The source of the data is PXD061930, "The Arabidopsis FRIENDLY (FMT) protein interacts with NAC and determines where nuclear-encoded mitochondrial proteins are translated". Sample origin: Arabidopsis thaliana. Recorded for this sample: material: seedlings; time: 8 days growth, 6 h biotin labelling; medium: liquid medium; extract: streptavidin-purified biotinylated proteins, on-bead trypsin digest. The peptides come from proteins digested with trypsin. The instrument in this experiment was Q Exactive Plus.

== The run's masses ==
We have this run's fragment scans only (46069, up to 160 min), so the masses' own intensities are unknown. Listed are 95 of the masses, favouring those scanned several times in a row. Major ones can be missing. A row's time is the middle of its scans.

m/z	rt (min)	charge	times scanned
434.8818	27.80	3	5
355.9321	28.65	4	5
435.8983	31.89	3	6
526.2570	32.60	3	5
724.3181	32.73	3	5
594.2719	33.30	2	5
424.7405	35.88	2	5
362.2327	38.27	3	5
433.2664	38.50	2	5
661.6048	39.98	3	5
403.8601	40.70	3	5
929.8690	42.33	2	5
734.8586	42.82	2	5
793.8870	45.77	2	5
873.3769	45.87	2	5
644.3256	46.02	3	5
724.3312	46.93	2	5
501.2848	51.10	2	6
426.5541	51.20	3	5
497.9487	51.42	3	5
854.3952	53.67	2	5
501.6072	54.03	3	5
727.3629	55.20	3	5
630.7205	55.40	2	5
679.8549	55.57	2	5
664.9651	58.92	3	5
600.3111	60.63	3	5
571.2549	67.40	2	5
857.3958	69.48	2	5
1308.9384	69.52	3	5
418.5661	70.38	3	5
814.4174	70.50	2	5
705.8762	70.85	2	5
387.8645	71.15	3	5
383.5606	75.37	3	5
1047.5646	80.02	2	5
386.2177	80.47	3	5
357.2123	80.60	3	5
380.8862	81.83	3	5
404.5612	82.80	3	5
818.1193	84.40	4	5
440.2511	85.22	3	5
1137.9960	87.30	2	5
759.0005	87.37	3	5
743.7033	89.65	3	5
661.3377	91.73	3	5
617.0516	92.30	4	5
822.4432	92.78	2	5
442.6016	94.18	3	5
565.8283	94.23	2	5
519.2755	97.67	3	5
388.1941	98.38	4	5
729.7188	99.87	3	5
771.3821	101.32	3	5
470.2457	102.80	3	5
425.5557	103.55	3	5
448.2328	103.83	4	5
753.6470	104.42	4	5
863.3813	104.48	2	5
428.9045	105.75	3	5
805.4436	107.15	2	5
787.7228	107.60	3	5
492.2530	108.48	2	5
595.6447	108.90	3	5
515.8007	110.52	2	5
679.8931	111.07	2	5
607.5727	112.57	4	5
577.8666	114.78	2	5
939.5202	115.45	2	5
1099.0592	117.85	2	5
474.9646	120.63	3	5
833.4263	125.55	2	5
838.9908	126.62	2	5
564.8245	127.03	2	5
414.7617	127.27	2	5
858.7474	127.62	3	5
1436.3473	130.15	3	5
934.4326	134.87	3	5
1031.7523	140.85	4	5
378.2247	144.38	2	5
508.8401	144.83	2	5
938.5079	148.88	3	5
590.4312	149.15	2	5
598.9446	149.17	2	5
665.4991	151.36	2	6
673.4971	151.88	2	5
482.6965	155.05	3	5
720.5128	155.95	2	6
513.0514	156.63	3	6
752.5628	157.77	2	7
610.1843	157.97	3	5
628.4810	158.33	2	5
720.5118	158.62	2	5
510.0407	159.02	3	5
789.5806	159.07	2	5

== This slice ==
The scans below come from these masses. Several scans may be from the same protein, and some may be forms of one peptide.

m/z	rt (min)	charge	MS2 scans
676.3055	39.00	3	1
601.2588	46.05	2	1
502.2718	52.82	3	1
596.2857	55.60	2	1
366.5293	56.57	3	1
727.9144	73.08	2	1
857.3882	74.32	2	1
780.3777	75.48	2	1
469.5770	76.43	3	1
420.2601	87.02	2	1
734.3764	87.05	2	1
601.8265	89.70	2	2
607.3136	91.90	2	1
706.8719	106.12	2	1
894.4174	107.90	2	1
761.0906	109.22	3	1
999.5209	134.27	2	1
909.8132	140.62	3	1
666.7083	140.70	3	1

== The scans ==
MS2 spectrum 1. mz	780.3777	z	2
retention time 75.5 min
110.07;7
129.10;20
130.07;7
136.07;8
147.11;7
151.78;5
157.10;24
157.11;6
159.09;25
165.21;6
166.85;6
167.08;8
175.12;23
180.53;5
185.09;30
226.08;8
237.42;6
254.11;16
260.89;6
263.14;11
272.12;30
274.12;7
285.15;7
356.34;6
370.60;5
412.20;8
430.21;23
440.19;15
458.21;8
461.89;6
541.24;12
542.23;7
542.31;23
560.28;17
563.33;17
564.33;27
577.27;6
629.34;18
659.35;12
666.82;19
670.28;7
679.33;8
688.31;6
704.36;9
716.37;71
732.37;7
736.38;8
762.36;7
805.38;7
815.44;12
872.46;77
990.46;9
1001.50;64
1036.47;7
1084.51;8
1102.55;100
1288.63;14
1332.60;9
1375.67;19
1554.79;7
Candidate: SPSWTEGVSSPAAQR
P(correct): 99%
Annotated peaks: 157.10 [a2]; 157.11 [y1-H2O]; 159.09 [imm(W)]; 167.08 [b2-H2O]; 175.12 [y1]; 185.09 [b2]; 254.11 [b3-H2O]; 272.12 [b3]; 274.12 [int SW]; 430.21 [a4]; 440.19 [b4-H2O]; 458.21 [b4]; 541.24 [b5-H2O]; 542.31 [y5]; 629.34 [y6]; 670.28 [b6-H2O]; 679.33 [y13-H2O(2+)]; 716.37 [y7]; 815.44 [y8]; 872.46 [y9]; 1001.50 [y10]; 1102.55 [y11]; 1288.63 [y12]; 1375.67 [y13]

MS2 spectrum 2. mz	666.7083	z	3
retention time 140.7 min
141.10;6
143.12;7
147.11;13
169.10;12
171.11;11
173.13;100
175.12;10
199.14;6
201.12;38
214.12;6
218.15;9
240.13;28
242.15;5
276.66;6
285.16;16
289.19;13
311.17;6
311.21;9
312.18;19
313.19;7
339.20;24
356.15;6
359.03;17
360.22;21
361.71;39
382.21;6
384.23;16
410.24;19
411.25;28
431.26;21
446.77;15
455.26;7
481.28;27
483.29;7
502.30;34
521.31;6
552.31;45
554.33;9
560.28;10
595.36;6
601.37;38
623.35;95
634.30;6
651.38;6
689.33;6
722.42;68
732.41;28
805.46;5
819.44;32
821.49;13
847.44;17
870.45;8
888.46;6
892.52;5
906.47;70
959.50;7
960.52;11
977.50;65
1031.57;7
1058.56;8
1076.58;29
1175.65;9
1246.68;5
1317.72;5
Candidate: TVPAAVAAAAVVASSMVAAAAAK
P(correct): 99%
Annotated peaks: 141.10 [int PA-CO]; 143.12 [int AV-CO]; 147.11 [y1]; 169.10 [int PA]; 171.11 [int AV]; 173.13 [a2]; 199.14 [int VV]; 201.12 [b2]; 214.12 [int AAA]; 218.15 [y2]; 240.13 [int PAA]; 242.15 [int AAV]; 285.16 [int AAAA]; 289.19 [y3]; 313.19 [int AAVA]; 339.20 [int VPAA]; 360.22 [y4]; 410.24 [int PAAVA]; 431.26 [y5]; 481.28 [int PAAVAA]; 502.30 [y6]; 521.31 [b6-H2O]; 601.37 [y7]; 732.41 [y8]; 805.46 [b10-H2O]; 819.44 [y9]; 888.46 [y10-H2O]; 906.47 [y10]; 959.50 [y11-H2O]; 977.50 [y11]; 1058.56 [y12-H2O]; 1076.58 [y12]; 1175.65 [y13]; 1246.68 [y14]; 1317.72 [y15]

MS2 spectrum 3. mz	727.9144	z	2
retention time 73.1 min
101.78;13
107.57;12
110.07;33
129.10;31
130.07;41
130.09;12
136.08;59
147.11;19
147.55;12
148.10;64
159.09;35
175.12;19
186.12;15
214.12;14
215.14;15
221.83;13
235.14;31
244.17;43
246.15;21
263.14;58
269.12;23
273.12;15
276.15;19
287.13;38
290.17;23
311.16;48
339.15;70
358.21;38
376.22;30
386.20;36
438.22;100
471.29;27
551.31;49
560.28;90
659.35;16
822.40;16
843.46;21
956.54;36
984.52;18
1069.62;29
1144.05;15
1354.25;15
Candidate: ATNVLLDKELNPK
P(correct): 99%
Annotated peaks: 129.10 [y1-H2O]; 130.09 [y1-NH3]; 147.11 [y1]; 244.17 [y2]; 269.12 [b3-H2O]; 287.13 [b3]; 358.21 [y3]; 386.20 [b4]; 471.29 [y4]; 843.46 [y7]; 956.54 [y8]; 984.52 [b9]; 1069.62 [y9]

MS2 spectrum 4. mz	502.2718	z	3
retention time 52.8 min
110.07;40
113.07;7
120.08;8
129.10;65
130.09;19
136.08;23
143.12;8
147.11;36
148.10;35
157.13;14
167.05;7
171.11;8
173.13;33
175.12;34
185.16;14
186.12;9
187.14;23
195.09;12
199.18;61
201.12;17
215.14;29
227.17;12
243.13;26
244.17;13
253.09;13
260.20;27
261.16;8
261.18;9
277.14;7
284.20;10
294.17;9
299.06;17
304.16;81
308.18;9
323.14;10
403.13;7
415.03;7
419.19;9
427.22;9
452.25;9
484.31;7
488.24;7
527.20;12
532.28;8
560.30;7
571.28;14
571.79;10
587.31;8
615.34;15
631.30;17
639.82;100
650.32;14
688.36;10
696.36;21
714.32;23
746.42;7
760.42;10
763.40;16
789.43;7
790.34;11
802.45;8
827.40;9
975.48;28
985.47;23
Candidate: LIHRPNNQLDER
P(correct): 99%
Annotated peaks: 110.07 [imm(H)]; 175.12 [y1]; 199.18 [a2]; 227.17 [b2]; 304.16 [y2]; 419.19 [y3]; 532.28 [y4]; 571.28 [y9(2+)]; 631.30 [y10-NH3(2+)]; 639.82 [y10(2+)]; 696.36 [y11(2+)]; 985.47 [y8]

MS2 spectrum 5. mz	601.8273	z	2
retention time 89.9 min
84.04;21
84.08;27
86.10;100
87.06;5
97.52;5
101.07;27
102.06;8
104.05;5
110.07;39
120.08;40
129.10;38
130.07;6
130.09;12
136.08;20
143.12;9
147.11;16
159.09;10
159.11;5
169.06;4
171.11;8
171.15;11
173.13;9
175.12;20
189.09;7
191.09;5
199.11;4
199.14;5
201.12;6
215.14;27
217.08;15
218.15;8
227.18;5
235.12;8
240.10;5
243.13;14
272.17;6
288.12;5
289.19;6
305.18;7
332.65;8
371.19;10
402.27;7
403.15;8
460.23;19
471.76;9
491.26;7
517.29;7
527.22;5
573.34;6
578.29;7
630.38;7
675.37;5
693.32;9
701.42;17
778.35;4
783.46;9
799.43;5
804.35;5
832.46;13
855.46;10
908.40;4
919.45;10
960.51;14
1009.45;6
Candidate: LEQMALDIAAK
P(correct): 99%
Annotated peaks: 84.04 [imm(E-H2O)]; 84.08 [imm(K-NH3)]; 86.10 [imm(L/I)]; 101.07 [imm(Q)]; 102.06 [imm(E)]; 104.05 [imm(M)]; 129.10 [y1-H2O]; 130.09 [y1-NH3]; 147.11 [y1]; 201.12 [y2-NH3]; 215.14 [a2]; 218.15 [y2]; 243.13 [b2]; 289.19 [y3]; 371.19 [b3]; 402.27 [y4]; 471.76 [y9-H2O(2+)]; 517.29 [y5]; 630.38 [y6]; 701.42 [y7]; 832.46 [y8]; 960.51 [y9]

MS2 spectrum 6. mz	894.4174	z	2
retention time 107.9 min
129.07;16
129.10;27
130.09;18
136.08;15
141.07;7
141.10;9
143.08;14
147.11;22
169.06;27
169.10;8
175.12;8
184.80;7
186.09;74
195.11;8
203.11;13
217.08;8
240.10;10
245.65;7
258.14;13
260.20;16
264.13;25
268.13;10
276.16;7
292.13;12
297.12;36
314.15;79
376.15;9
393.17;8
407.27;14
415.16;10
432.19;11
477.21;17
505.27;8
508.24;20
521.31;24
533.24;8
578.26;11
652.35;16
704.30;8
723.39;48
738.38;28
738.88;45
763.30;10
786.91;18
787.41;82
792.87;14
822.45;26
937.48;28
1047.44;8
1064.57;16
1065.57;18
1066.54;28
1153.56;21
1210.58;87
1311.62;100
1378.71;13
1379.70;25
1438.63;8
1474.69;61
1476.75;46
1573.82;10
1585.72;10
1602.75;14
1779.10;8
Candidate: GQQYTGSEDVAMNFIK
P(correct): 99%
Annotated peaks: 129.10 [y1-H2O]; 130.09 [y1-NH3]; 136.08 [imm(Y)]; 147.11 [y1]; 169.06 [b2-NH3]; 186.09 [b2]; 217.08 [int SE]; 260.20 [y2]; 264.13 [int QY-CO]; 292.13 [int QY]; 297.12 [b3-NH3]; 314.15 [b3]; 407.27 [y3]; 477.21 [b4]; 521.31 [y4]; 578.26 [b5]; 652.35 [y5]; 704.30 [b7-H2O]; 723.39 [y6]; 792.87 [y14-H2O(2+)]; 822.45 [y7]; 937.48 [y8]; 1047.44 [b10-H2O]; 1153.56 [y10]; 1210.58 [y11]; 1311.62 [y12]; 1474.69 [y13]; 1585.72 [y14-NH3]; 1602.75 [y14]

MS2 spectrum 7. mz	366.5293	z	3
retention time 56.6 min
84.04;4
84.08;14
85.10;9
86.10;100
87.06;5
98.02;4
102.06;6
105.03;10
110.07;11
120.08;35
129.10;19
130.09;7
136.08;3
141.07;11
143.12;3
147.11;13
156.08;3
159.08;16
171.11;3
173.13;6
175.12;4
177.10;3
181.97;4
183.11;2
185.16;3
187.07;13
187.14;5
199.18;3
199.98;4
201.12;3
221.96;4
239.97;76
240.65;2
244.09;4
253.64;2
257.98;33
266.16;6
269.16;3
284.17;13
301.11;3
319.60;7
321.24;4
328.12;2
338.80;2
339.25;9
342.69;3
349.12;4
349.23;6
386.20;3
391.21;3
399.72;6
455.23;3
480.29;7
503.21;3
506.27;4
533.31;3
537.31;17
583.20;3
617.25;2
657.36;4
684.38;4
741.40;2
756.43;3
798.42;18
Candidate: IGEGGFGPVHK
P(correct): 95%
Close rivals: LGEGGFGPVHK (5%)
Mass alone cannot separate the I and L versions.
Annotated peaks (top candidate): 84.04 [imm(E-H2O)]; 84.08 [imm(K-NH3)]; 86.10 [imm(L/I)]; 102.06 [imm(E)]; 110.07 [imm(H)]; 120.08 [imm(F)]; 129.10 [y1-H2O]; 130.09 [y1-NH3]; 143.12 [a2]; 147.11 [y1]; 159.08 [int GE-CO]; 171.11 [b2]; 187.07 [int GE]; 240.65 [y4(2+)]; 244.09 [int GEG]; 266.16 [y2-H2O]; 269.16 [y5(2+)]; 284.17 [y2]; 301.11 [int GEGG]; 342.69 [y6(2+)]; 391.21 [int GPVH]; 399.72 [y8(2+)]; 455.23 [y9-H2O(2+)]; 480.29 [y4]; 537.31 [y5]; 684.38 [y6]; 741.40 [y7]; 798.42 [y8]

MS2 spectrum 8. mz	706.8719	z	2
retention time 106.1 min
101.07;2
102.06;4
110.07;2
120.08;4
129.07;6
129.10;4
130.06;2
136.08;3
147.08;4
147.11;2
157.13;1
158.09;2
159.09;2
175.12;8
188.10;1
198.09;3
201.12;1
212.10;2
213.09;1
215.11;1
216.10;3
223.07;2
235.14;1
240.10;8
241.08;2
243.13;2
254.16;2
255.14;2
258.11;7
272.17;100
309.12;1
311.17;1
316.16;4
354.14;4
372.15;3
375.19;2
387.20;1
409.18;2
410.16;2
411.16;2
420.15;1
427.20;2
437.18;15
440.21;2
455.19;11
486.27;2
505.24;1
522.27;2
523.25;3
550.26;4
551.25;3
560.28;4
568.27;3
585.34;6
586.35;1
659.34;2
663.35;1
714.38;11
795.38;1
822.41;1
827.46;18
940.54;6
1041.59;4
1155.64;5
Candidate: EQNTLLEVVDPR
P(correct): 99%
Annotated peaks: 101.07 [imm(Q)]; 102.06 [a1]; 158.09 [y1-NH3]; 175.12 [y1]; 188.10 [int NT-CO]; 198.09 [int NT-H2O]; 213.09 [int DP]; 216.10 [int NT]; 240.10 [b2-H2O]; 241.08 [b2-NH3]; 243.13 [int LE]; 254.16 [y2-H2O]; 255.14 [y2-NH3]; 258.11 [b2]; 272.17 [y2]; 354.14 [b3-H2O]; 372.15 [b3]; 387.20 [y3]; 455.19 [b4-H2O]; 486.27 [y4]; 568.27 [b5-H2O]; 585.34 [y5]; 714.38 [y6]; 827.46 [y7]; 940.54 [y8]; 1041.59 [y9]; 1155.64 [y10]

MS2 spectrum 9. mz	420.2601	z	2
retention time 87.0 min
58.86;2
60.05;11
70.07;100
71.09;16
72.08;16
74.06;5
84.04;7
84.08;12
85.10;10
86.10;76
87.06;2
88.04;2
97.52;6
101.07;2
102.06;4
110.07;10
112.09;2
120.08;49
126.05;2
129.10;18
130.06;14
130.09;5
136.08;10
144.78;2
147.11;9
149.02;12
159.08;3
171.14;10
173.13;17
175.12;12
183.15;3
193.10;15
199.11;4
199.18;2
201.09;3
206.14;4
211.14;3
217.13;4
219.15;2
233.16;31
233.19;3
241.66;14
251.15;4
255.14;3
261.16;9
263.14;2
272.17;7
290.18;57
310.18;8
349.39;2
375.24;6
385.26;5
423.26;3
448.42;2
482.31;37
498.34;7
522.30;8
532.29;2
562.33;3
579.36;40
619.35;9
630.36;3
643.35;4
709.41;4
Candidate: FLPPLPR
P(correct): 98%
Annotated peaks: 70.07 [imm(P)]; 86.10 [imm(L/I)]; 112.09 [imm(R-NH3)]; 120.08 [imm(F)]; 175.12 [y1]; 183.15 [int LP-CO]; 211.14 [int LP]; 233.16 [a2]; 241.66 [y4(2+)]; 255.14 [y2-NH3]; 261.16 [b2]; 272.17 [y2]; 290.18 [y5(2+)]; 385.26 [y3]; 482.31 [y4]; 562.33 [y5-NH3]; 579.36 [y5]

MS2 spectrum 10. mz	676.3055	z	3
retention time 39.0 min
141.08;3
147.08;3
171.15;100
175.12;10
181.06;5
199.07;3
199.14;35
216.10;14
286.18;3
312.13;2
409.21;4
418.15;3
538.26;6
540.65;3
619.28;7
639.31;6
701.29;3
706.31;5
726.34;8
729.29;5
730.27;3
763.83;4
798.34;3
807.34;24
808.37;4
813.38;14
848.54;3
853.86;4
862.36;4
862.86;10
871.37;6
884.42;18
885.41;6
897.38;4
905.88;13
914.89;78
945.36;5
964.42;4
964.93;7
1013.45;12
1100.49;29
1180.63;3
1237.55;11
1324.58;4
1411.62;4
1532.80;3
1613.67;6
Candidate: VVSQSDSSHSEASSTEYAR
P(correct): 99%
Annotated peaks: 171.15 [a2]; 175.12 [y1]; 199.14 [b2]; 216.10 [int SQ]; 286.18 [b3]; 409.21 [y3]; 538.26 [y4]; 619.28 [y11(2+)]; 639.31 [y5]; 706.31 [y13(2+)]; 726.34 [y6]; 763.83 [y14(2+)]; 798.34 [y15-H2O(2+)]; 807.34 [y15(2+)]; 813.38 [y7]; 862.36 [y16-H2O(2+)]; 862.86 [y16-NH3(2+)]; 871.37 [y16(2+)]; 884.42 [y8]; 905.88 [y17-H2O(2+)]; 914.89 [y17(2+)]; 964.42 [y18(2+)]; 964.93 [y18(2+) M+1]; 1013.45 [y9]; 1100.49 [y10]; 1237.55 [y11]; 1324.58 [y12]; 1411.62 [y13]; 1613.67 [y15]

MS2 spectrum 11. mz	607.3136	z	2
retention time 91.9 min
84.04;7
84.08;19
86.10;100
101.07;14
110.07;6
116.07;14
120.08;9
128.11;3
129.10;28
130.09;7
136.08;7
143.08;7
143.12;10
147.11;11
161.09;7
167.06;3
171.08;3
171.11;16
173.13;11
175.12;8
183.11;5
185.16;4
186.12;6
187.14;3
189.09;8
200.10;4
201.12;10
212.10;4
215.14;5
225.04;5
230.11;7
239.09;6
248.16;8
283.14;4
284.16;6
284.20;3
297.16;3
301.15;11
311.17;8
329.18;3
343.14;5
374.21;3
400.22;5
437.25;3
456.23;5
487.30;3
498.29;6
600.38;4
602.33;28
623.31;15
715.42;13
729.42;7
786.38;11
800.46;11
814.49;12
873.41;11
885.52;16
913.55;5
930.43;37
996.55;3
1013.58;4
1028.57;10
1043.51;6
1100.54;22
Candidate: IGLGSYGEVYR
P(correct): 50%
Close rivals: IGIGSYGEVYR (50%)
Mass alone cannot separate the I and L versions.
Annotated peaks (top candidate): 84.04 [imm(E-H2O)]; 86.10 [imm(L/I)]; 136.08 [imm(Y)]; 143.12 [a2]; 171.11 [b2]; 175.12 [y1]; 284.20 [b3]; 437.25 [y3]; 623.31 [y5]; 786.38 [y6]; 873.41 [y7]; 930.43 [y8]; 1043.51 [y9]; 1100.54 [y10]

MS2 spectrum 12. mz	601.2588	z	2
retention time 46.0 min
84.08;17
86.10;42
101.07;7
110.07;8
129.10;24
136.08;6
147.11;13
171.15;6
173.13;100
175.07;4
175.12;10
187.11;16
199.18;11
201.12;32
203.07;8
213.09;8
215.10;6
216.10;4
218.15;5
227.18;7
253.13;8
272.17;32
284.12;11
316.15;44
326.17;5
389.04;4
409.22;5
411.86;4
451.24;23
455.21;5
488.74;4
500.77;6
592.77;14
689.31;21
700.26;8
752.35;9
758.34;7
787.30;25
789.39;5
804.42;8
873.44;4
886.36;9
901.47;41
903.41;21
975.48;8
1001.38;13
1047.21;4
Candidate: SIDVSSSSS(+79.97)PR
P(correct): 50%
Close rivals: SIDVSS(+79.97)SSSPR (20%); SIDVSSS(+79.97)SSPR (15%); SIDVSSSS(+79.97)SPR (10%)
The doubt is over which residue is modified.
Annotated peaks (top candidate): 86.10 [imm(L/I)]; 173.13 [a2]; 175.07 [int SS]; 175.12 [y1]; 187.11 [int VS]; 201.12 [b2]; 215.10 [int DV]; 272.17 [y2]; 316.15 [b3]; 700.26 [y6]; 787.30 [y7]; 886.36 [y8]; 903.41 [y9-H3PO4]; 1001.38 [y9]

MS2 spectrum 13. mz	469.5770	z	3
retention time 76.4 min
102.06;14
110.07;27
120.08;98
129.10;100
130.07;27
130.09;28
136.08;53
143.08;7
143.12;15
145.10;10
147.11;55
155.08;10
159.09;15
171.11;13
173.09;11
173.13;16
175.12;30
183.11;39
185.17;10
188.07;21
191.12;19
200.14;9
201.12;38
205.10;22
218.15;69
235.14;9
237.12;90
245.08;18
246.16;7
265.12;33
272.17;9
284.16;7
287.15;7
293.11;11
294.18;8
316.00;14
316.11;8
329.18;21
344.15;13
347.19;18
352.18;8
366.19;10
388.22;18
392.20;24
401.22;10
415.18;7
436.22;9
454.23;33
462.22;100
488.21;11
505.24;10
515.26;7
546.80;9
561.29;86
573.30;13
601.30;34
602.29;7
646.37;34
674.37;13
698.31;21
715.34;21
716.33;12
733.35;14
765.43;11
Candidate: EVKDFNIVDEAK
P(correct): 99%
Annotated peaks: 102.06 [a1]; 120.08 [imm(F)]; 129.10 [y1-H2O]; 130.09 [y1-NH3]; 147.11 [y1]; 200.14 [y2-H2O]; 201.12 [a2]; 218.15 [y2]; 245.08 [int DE]; 316.11 [int DEA]; 329.18 [y3-H2O]; 344.15 [int VDE]; 347.19 [y3]; 415.18 [int VDEA]; 454.23 [b4-H2O]; 462.22 [y4]; 505.24 [int KDFN]; 561.29 [y5]; 601.30 [b5-H2O]; 674.37 [y6]; 715.34 [b6-H2O]; 716.33 [b6-NH3]; 733.35 [b6]

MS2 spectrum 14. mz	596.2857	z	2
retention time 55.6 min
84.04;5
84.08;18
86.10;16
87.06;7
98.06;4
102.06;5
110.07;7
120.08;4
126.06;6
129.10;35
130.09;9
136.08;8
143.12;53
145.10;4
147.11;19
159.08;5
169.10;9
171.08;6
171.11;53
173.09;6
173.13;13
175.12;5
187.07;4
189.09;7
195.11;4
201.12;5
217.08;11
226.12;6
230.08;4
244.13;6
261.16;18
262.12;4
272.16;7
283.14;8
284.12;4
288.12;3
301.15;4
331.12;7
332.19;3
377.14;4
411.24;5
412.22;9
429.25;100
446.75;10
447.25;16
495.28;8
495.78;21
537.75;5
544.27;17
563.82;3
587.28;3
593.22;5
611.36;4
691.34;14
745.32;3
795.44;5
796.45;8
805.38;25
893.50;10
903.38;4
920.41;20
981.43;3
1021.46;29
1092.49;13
Candidate: VATDNFDPANK
P(correct): 99%
Annotated peaks: 84.08 [imm(K-NH3)]; 87.06 [imm(N)]; 120.08 [imm(F)]; 129.10 [y1-H2O]; 130.09 [y1-NH3]; 143.12 [a2]; 145.10 [int AT-CO]; 147.11 [y1]; 169.10 [int PA]; 171.11 [b2]; 173.09 [int AT]; 189.09 [int TD-CO]; 217.08 [int TD]; 230.08 [int DN]; 244.13 [y2-NH3]; 261.16 [y2]; 262.12 [int NF]; 272.16 [b3]; 283.14 [int PAN]; 284.12 [int DPA]; 288.12 [int ATD]; 331.12 [int TDN]; 332.19 [y3]; 377.14 [int DNF]; 411.24 [y4-H2O]; 412.22 [y4-NH3]; 429.25 [y4]; 537.75 [y10-H2O(2+)]; 544.27 [y5]; 587.28 [prec-H2O(2+)]; 691.34 [y6]; 745.32 [b7-H2O]; 805.38 [y7]; 903.38 [y8-NH3]; 920.41 [y8]; 1021.46 [y9]; 1092.49 [y10]

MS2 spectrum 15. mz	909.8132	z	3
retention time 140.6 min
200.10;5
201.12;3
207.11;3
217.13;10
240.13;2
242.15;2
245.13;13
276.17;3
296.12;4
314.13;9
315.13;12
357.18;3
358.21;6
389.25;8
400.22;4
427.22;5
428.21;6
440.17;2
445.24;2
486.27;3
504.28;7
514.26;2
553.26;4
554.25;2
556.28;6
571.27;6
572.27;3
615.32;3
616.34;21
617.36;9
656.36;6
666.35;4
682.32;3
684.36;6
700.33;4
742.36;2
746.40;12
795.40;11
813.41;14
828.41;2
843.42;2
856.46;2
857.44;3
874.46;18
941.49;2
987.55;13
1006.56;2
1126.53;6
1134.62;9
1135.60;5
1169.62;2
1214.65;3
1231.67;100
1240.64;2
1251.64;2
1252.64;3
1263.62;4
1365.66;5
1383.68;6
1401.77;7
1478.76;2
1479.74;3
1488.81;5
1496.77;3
Candidate: AQDLQGSLPTDLSGLPFLQELDLTR
P(correct): 99%
Annotated peaks: 200.10 [b2]; 201.12 [int SL]; 217.13 [int PF-CO]; 242.15 [int LQ]; 245.13 [int PF]; 276.17 [y2]; 296.12 [int PTD-H2O]; 314.13 [int PTD]; 315.13 [b3]; 357.18 [int QDL]; 358.21 [int LPF]; 389.25 [y3]; 400.22 [a4]; 427.22 [int LPTD]; 428.21 [b4]; 486.27 [y4-H2O]; 504.28 [y4]; 556.28 [b5]; 571.27 [int PTDLSG]; 615.32 [int PFLQE]; 616.34 [y10(2+)]; 617.36 [y5]; 682.32 [b7-H2O]; 700.33 [b7]; 746.40 [y6]; 795.40 [b8-H2O]; 813.41 [b8]; 856.46 [y7-H2O]; 857.44 [y7-NH3]; 874.46 [y7]; 987.55 [y8]; 1126.53 [b11]; 1134.62 [y9]; 1231.67 [y10]; 1365.66 [b14-H2O]; 1383.68 [b14]; 1401.77 [y12]; 1479.74 [b15-NH3]; 1488.81 [y13]; 1496.77 [b15]

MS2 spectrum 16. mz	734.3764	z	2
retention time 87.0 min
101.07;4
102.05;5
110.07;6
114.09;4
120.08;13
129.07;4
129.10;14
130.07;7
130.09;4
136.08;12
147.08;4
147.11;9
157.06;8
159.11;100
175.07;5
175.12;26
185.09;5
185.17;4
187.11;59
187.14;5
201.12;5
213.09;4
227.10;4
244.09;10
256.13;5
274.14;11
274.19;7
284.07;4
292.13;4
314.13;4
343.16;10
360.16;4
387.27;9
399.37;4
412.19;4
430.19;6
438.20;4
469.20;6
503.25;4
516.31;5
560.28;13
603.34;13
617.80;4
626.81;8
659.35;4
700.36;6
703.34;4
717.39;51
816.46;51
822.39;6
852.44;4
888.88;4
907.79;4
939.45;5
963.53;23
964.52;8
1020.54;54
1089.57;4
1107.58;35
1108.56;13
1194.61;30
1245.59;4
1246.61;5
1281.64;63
Candidate: SVSSSGFVNSELVR
P(correct): 99%
Annotated peaks: 102.05 [imm(E)]; 120.08 [imm(F)]; 147.08 [int SS-CO]; 157.06 [int SS-H2O]; 159.11 [a2]; 175.07 [int SS]; 175.12 [y1]; 187.11 [b2]; 256.13 [b3-H2O]; 274.14 [b3]; 274.19 [y2]; 292.13 [int SGF]; 343.16 [b4-H2O]; 387.27 [y3]; 430.19 [b5-H2O]; 516.31 [y4]; 603.34 [y5]; 700.36 [y6-NH3]; 717.39 [y6]; 816.46 [y7]; 963.53 [y8]; 1020.54 [y9]; 1089.57 [y10-H2O]; 1107.58 [y10]; 1194.61 [y11]; 1281.64 [y12]

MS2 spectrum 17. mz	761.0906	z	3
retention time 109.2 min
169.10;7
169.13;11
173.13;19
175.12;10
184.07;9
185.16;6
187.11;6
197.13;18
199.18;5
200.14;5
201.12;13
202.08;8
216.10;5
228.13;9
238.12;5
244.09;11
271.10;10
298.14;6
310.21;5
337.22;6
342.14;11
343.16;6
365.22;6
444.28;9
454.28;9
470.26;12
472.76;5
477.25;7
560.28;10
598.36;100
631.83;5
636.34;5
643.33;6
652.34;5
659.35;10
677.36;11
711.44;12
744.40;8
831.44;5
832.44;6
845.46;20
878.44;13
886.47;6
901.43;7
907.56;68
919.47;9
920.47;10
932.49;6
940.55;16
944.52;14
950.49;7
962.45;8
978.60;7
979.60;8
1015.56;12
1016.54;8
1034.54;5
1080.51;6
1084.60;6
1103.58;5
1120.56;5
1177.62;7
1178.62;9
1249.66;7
Candidate: SIPHELPAVASNSAPVIPGPLSK
P(correct): 90%
Annotated peaks: 169.10 [int PA]; 169.13 [int PV-CO]; 173.13 [a2]; 184.07 [int SN-H2O]; 197.13 [int PV]; 201.12 [b2]; 202.08 [int SN]; 310.21 [int PVI]; 365.22 [int IPGP]; 444.28 [y4]; 454.28 [y9(2+)]; 472.76 [b9(2+)]; 477.25 [int IPHE]; 598.36 [y6]; 643.33 [b13-H2O(2+)]; 652.34 [b13(2+)]; 659.35 [b6-H2O]; 677.36 [b6]; 711.44 [y7]; 845.46 [b8]; 907.56 [y9]; 944.52 [b9]; 978.60 [y10]; 1015.56 [b10]

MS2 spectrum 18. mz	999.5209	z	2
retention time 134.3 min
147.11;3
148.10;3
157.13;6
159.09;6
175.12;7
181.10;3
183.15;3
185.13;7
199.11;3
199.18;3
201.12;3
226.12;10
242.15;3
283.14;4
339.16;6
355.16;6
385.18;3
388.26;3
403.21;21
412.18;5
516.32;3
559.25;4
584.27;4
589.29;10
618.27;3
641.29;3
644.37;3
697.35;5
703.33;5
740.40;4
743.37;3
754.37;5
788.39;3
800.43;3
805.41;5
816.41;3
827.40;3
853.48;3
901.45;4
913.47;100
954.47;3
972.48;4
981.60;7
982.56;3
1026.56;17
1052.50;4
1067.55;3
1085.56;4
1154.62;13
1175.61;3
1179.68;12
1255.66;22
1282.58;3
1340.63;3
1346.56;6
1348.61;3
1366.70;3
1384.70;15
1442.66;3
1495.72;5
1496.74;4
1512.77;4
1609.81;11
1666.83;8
Candidate: ALFGPQETQIPLNWPMR
P(correct): 99%
Annotated peaks: 157.13 [a2]; 159.09 [imm(W)]; 175.12 [y1]; 185.13 [b2]; 226.12 [int PQ]; 242.15 [int QI]; 283.14 [int GPQ]; 355.16 [int PQE]; 403.21 [y3]; 412.18 [int GPQE]; 584.27 [int PQETQ]; 589.29 [y4]; 697.35 [int PQETQI]; 703.33 [y5]; 743.37 [b7]; 805.41 [y13(2+)]; 827.40 [b8-NH3]; 913.47 [y7]; 954.47 [b9-H2O]; 972.48 [b9]; 1026.56 [y8]; 1067.55 [b10-H2O]; 1085.56 [b10]; 1154.62 [y9]; 1255.66 [y10]; 1366.70 [y11-H2O]; 1384.70 [y11]; 1495.72 [y12-NH3]; 1512.77 [y12]; 1609.81 [y13]; 1666.83 [y14]

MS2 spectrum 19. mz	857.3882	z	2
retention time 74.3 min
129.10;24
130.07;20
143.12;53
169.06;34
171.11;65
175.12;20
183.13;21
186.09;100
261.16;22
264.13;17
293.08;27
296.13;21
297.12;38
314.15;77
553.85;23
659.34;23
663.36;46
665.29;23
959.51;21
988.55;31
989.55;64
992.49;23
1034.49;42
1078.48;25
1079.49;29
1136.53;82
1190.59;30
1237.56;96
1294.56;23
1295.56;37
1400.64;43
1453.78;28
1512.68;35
Candidate: GQQYTGSDDVAMNSIK
P(correct): 90%
Annotated peaks: 129.10 [y1-H2O]; 143.12 [int VA-CO]; 169.06 [b2-NH3]; 171.11 [int VA]; 186.09 [b2]; 296.13 [b3-H2O]; 297.12 [b3-NH3]; 314.15 [b3]; 663.36 [y6]; 992.49 [y9]; 1079.49 [y10]; 1136.53 [y11]; 1237.56 [y12]; 1400.64 [y13]

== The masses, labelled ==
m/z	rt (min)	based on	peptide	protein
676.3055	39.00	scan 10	VVSQSDSSHSEASSTEYAR	SIS8
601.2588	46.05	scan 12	SIDVSSSSS(+79.97)PR (site uncertain)	SIS8
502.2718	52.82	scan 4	LIHRPNNQLDER	SIS8
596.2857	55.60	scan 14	VATDNFDPANK	LRR-RLK
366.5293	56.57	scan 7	IGEGGFGPVHK	LRR-RLK (or a close relative)
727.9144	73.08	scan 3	ATNVLLDKELNPK	LRR-RLK
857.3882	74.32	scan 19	GQQYTGSDDVAMNSIK	a variant or close relative of SIS8
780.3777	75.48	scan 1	SPSWTEGVSSPAAQR	SIS8
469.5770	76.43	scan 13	EVKDFNIVDEAK	LRR-RLK
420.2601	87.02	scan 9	FLPPLPR	SIS8
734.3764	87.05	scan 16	SVSSSGFVNSELVR	SIS8
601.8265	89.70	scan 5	LEQMALDIAAK	SIS8
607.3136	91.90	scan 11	IGLGSYGEVYR (I or L uncertain)	SIS8
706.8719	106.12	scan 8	EQNTLLEVVDPR	LRR-RLK
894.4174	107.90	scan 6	GQQYTGSEDVAMNFIK	SIS8
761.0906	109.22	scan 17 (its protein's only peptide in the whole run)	SIPHELPAVASNSAPVIPGPLSK	DCP5-L (rests on one peptide)
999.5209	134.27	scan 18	ALFGPQETQIPLNWPMR	LRR-RLK
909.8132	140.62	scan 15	AQDLQGSLPTDLSGLPFLQELDLTR	LRR-RLK
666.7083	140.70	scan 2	TVPAAVAAAAVVASSMVAAAAAK	SIS8

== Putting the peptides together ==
- Scans 1, 2, 4, 5, 6, 9, 10, 11, 12, 16 and 19: 11 peptides of Probable serine/threonine-protein kinase SIS8 (SIS8, Q9C9U5) or of its close relatives.
- Scans 3, 7, 8, 13, 14, 15 and 18: 7 peptides of Probable leucine-rich repeat receptor-like serine/threonine-protein kinase At3g14840 (LRR-RLK, C0LGN2). These scans cover residues 96-120, 533-544, 667-688, 756-772, 801-813 and 894-905 of its 1020 residues. 1 of the peptides could also come from a close relative.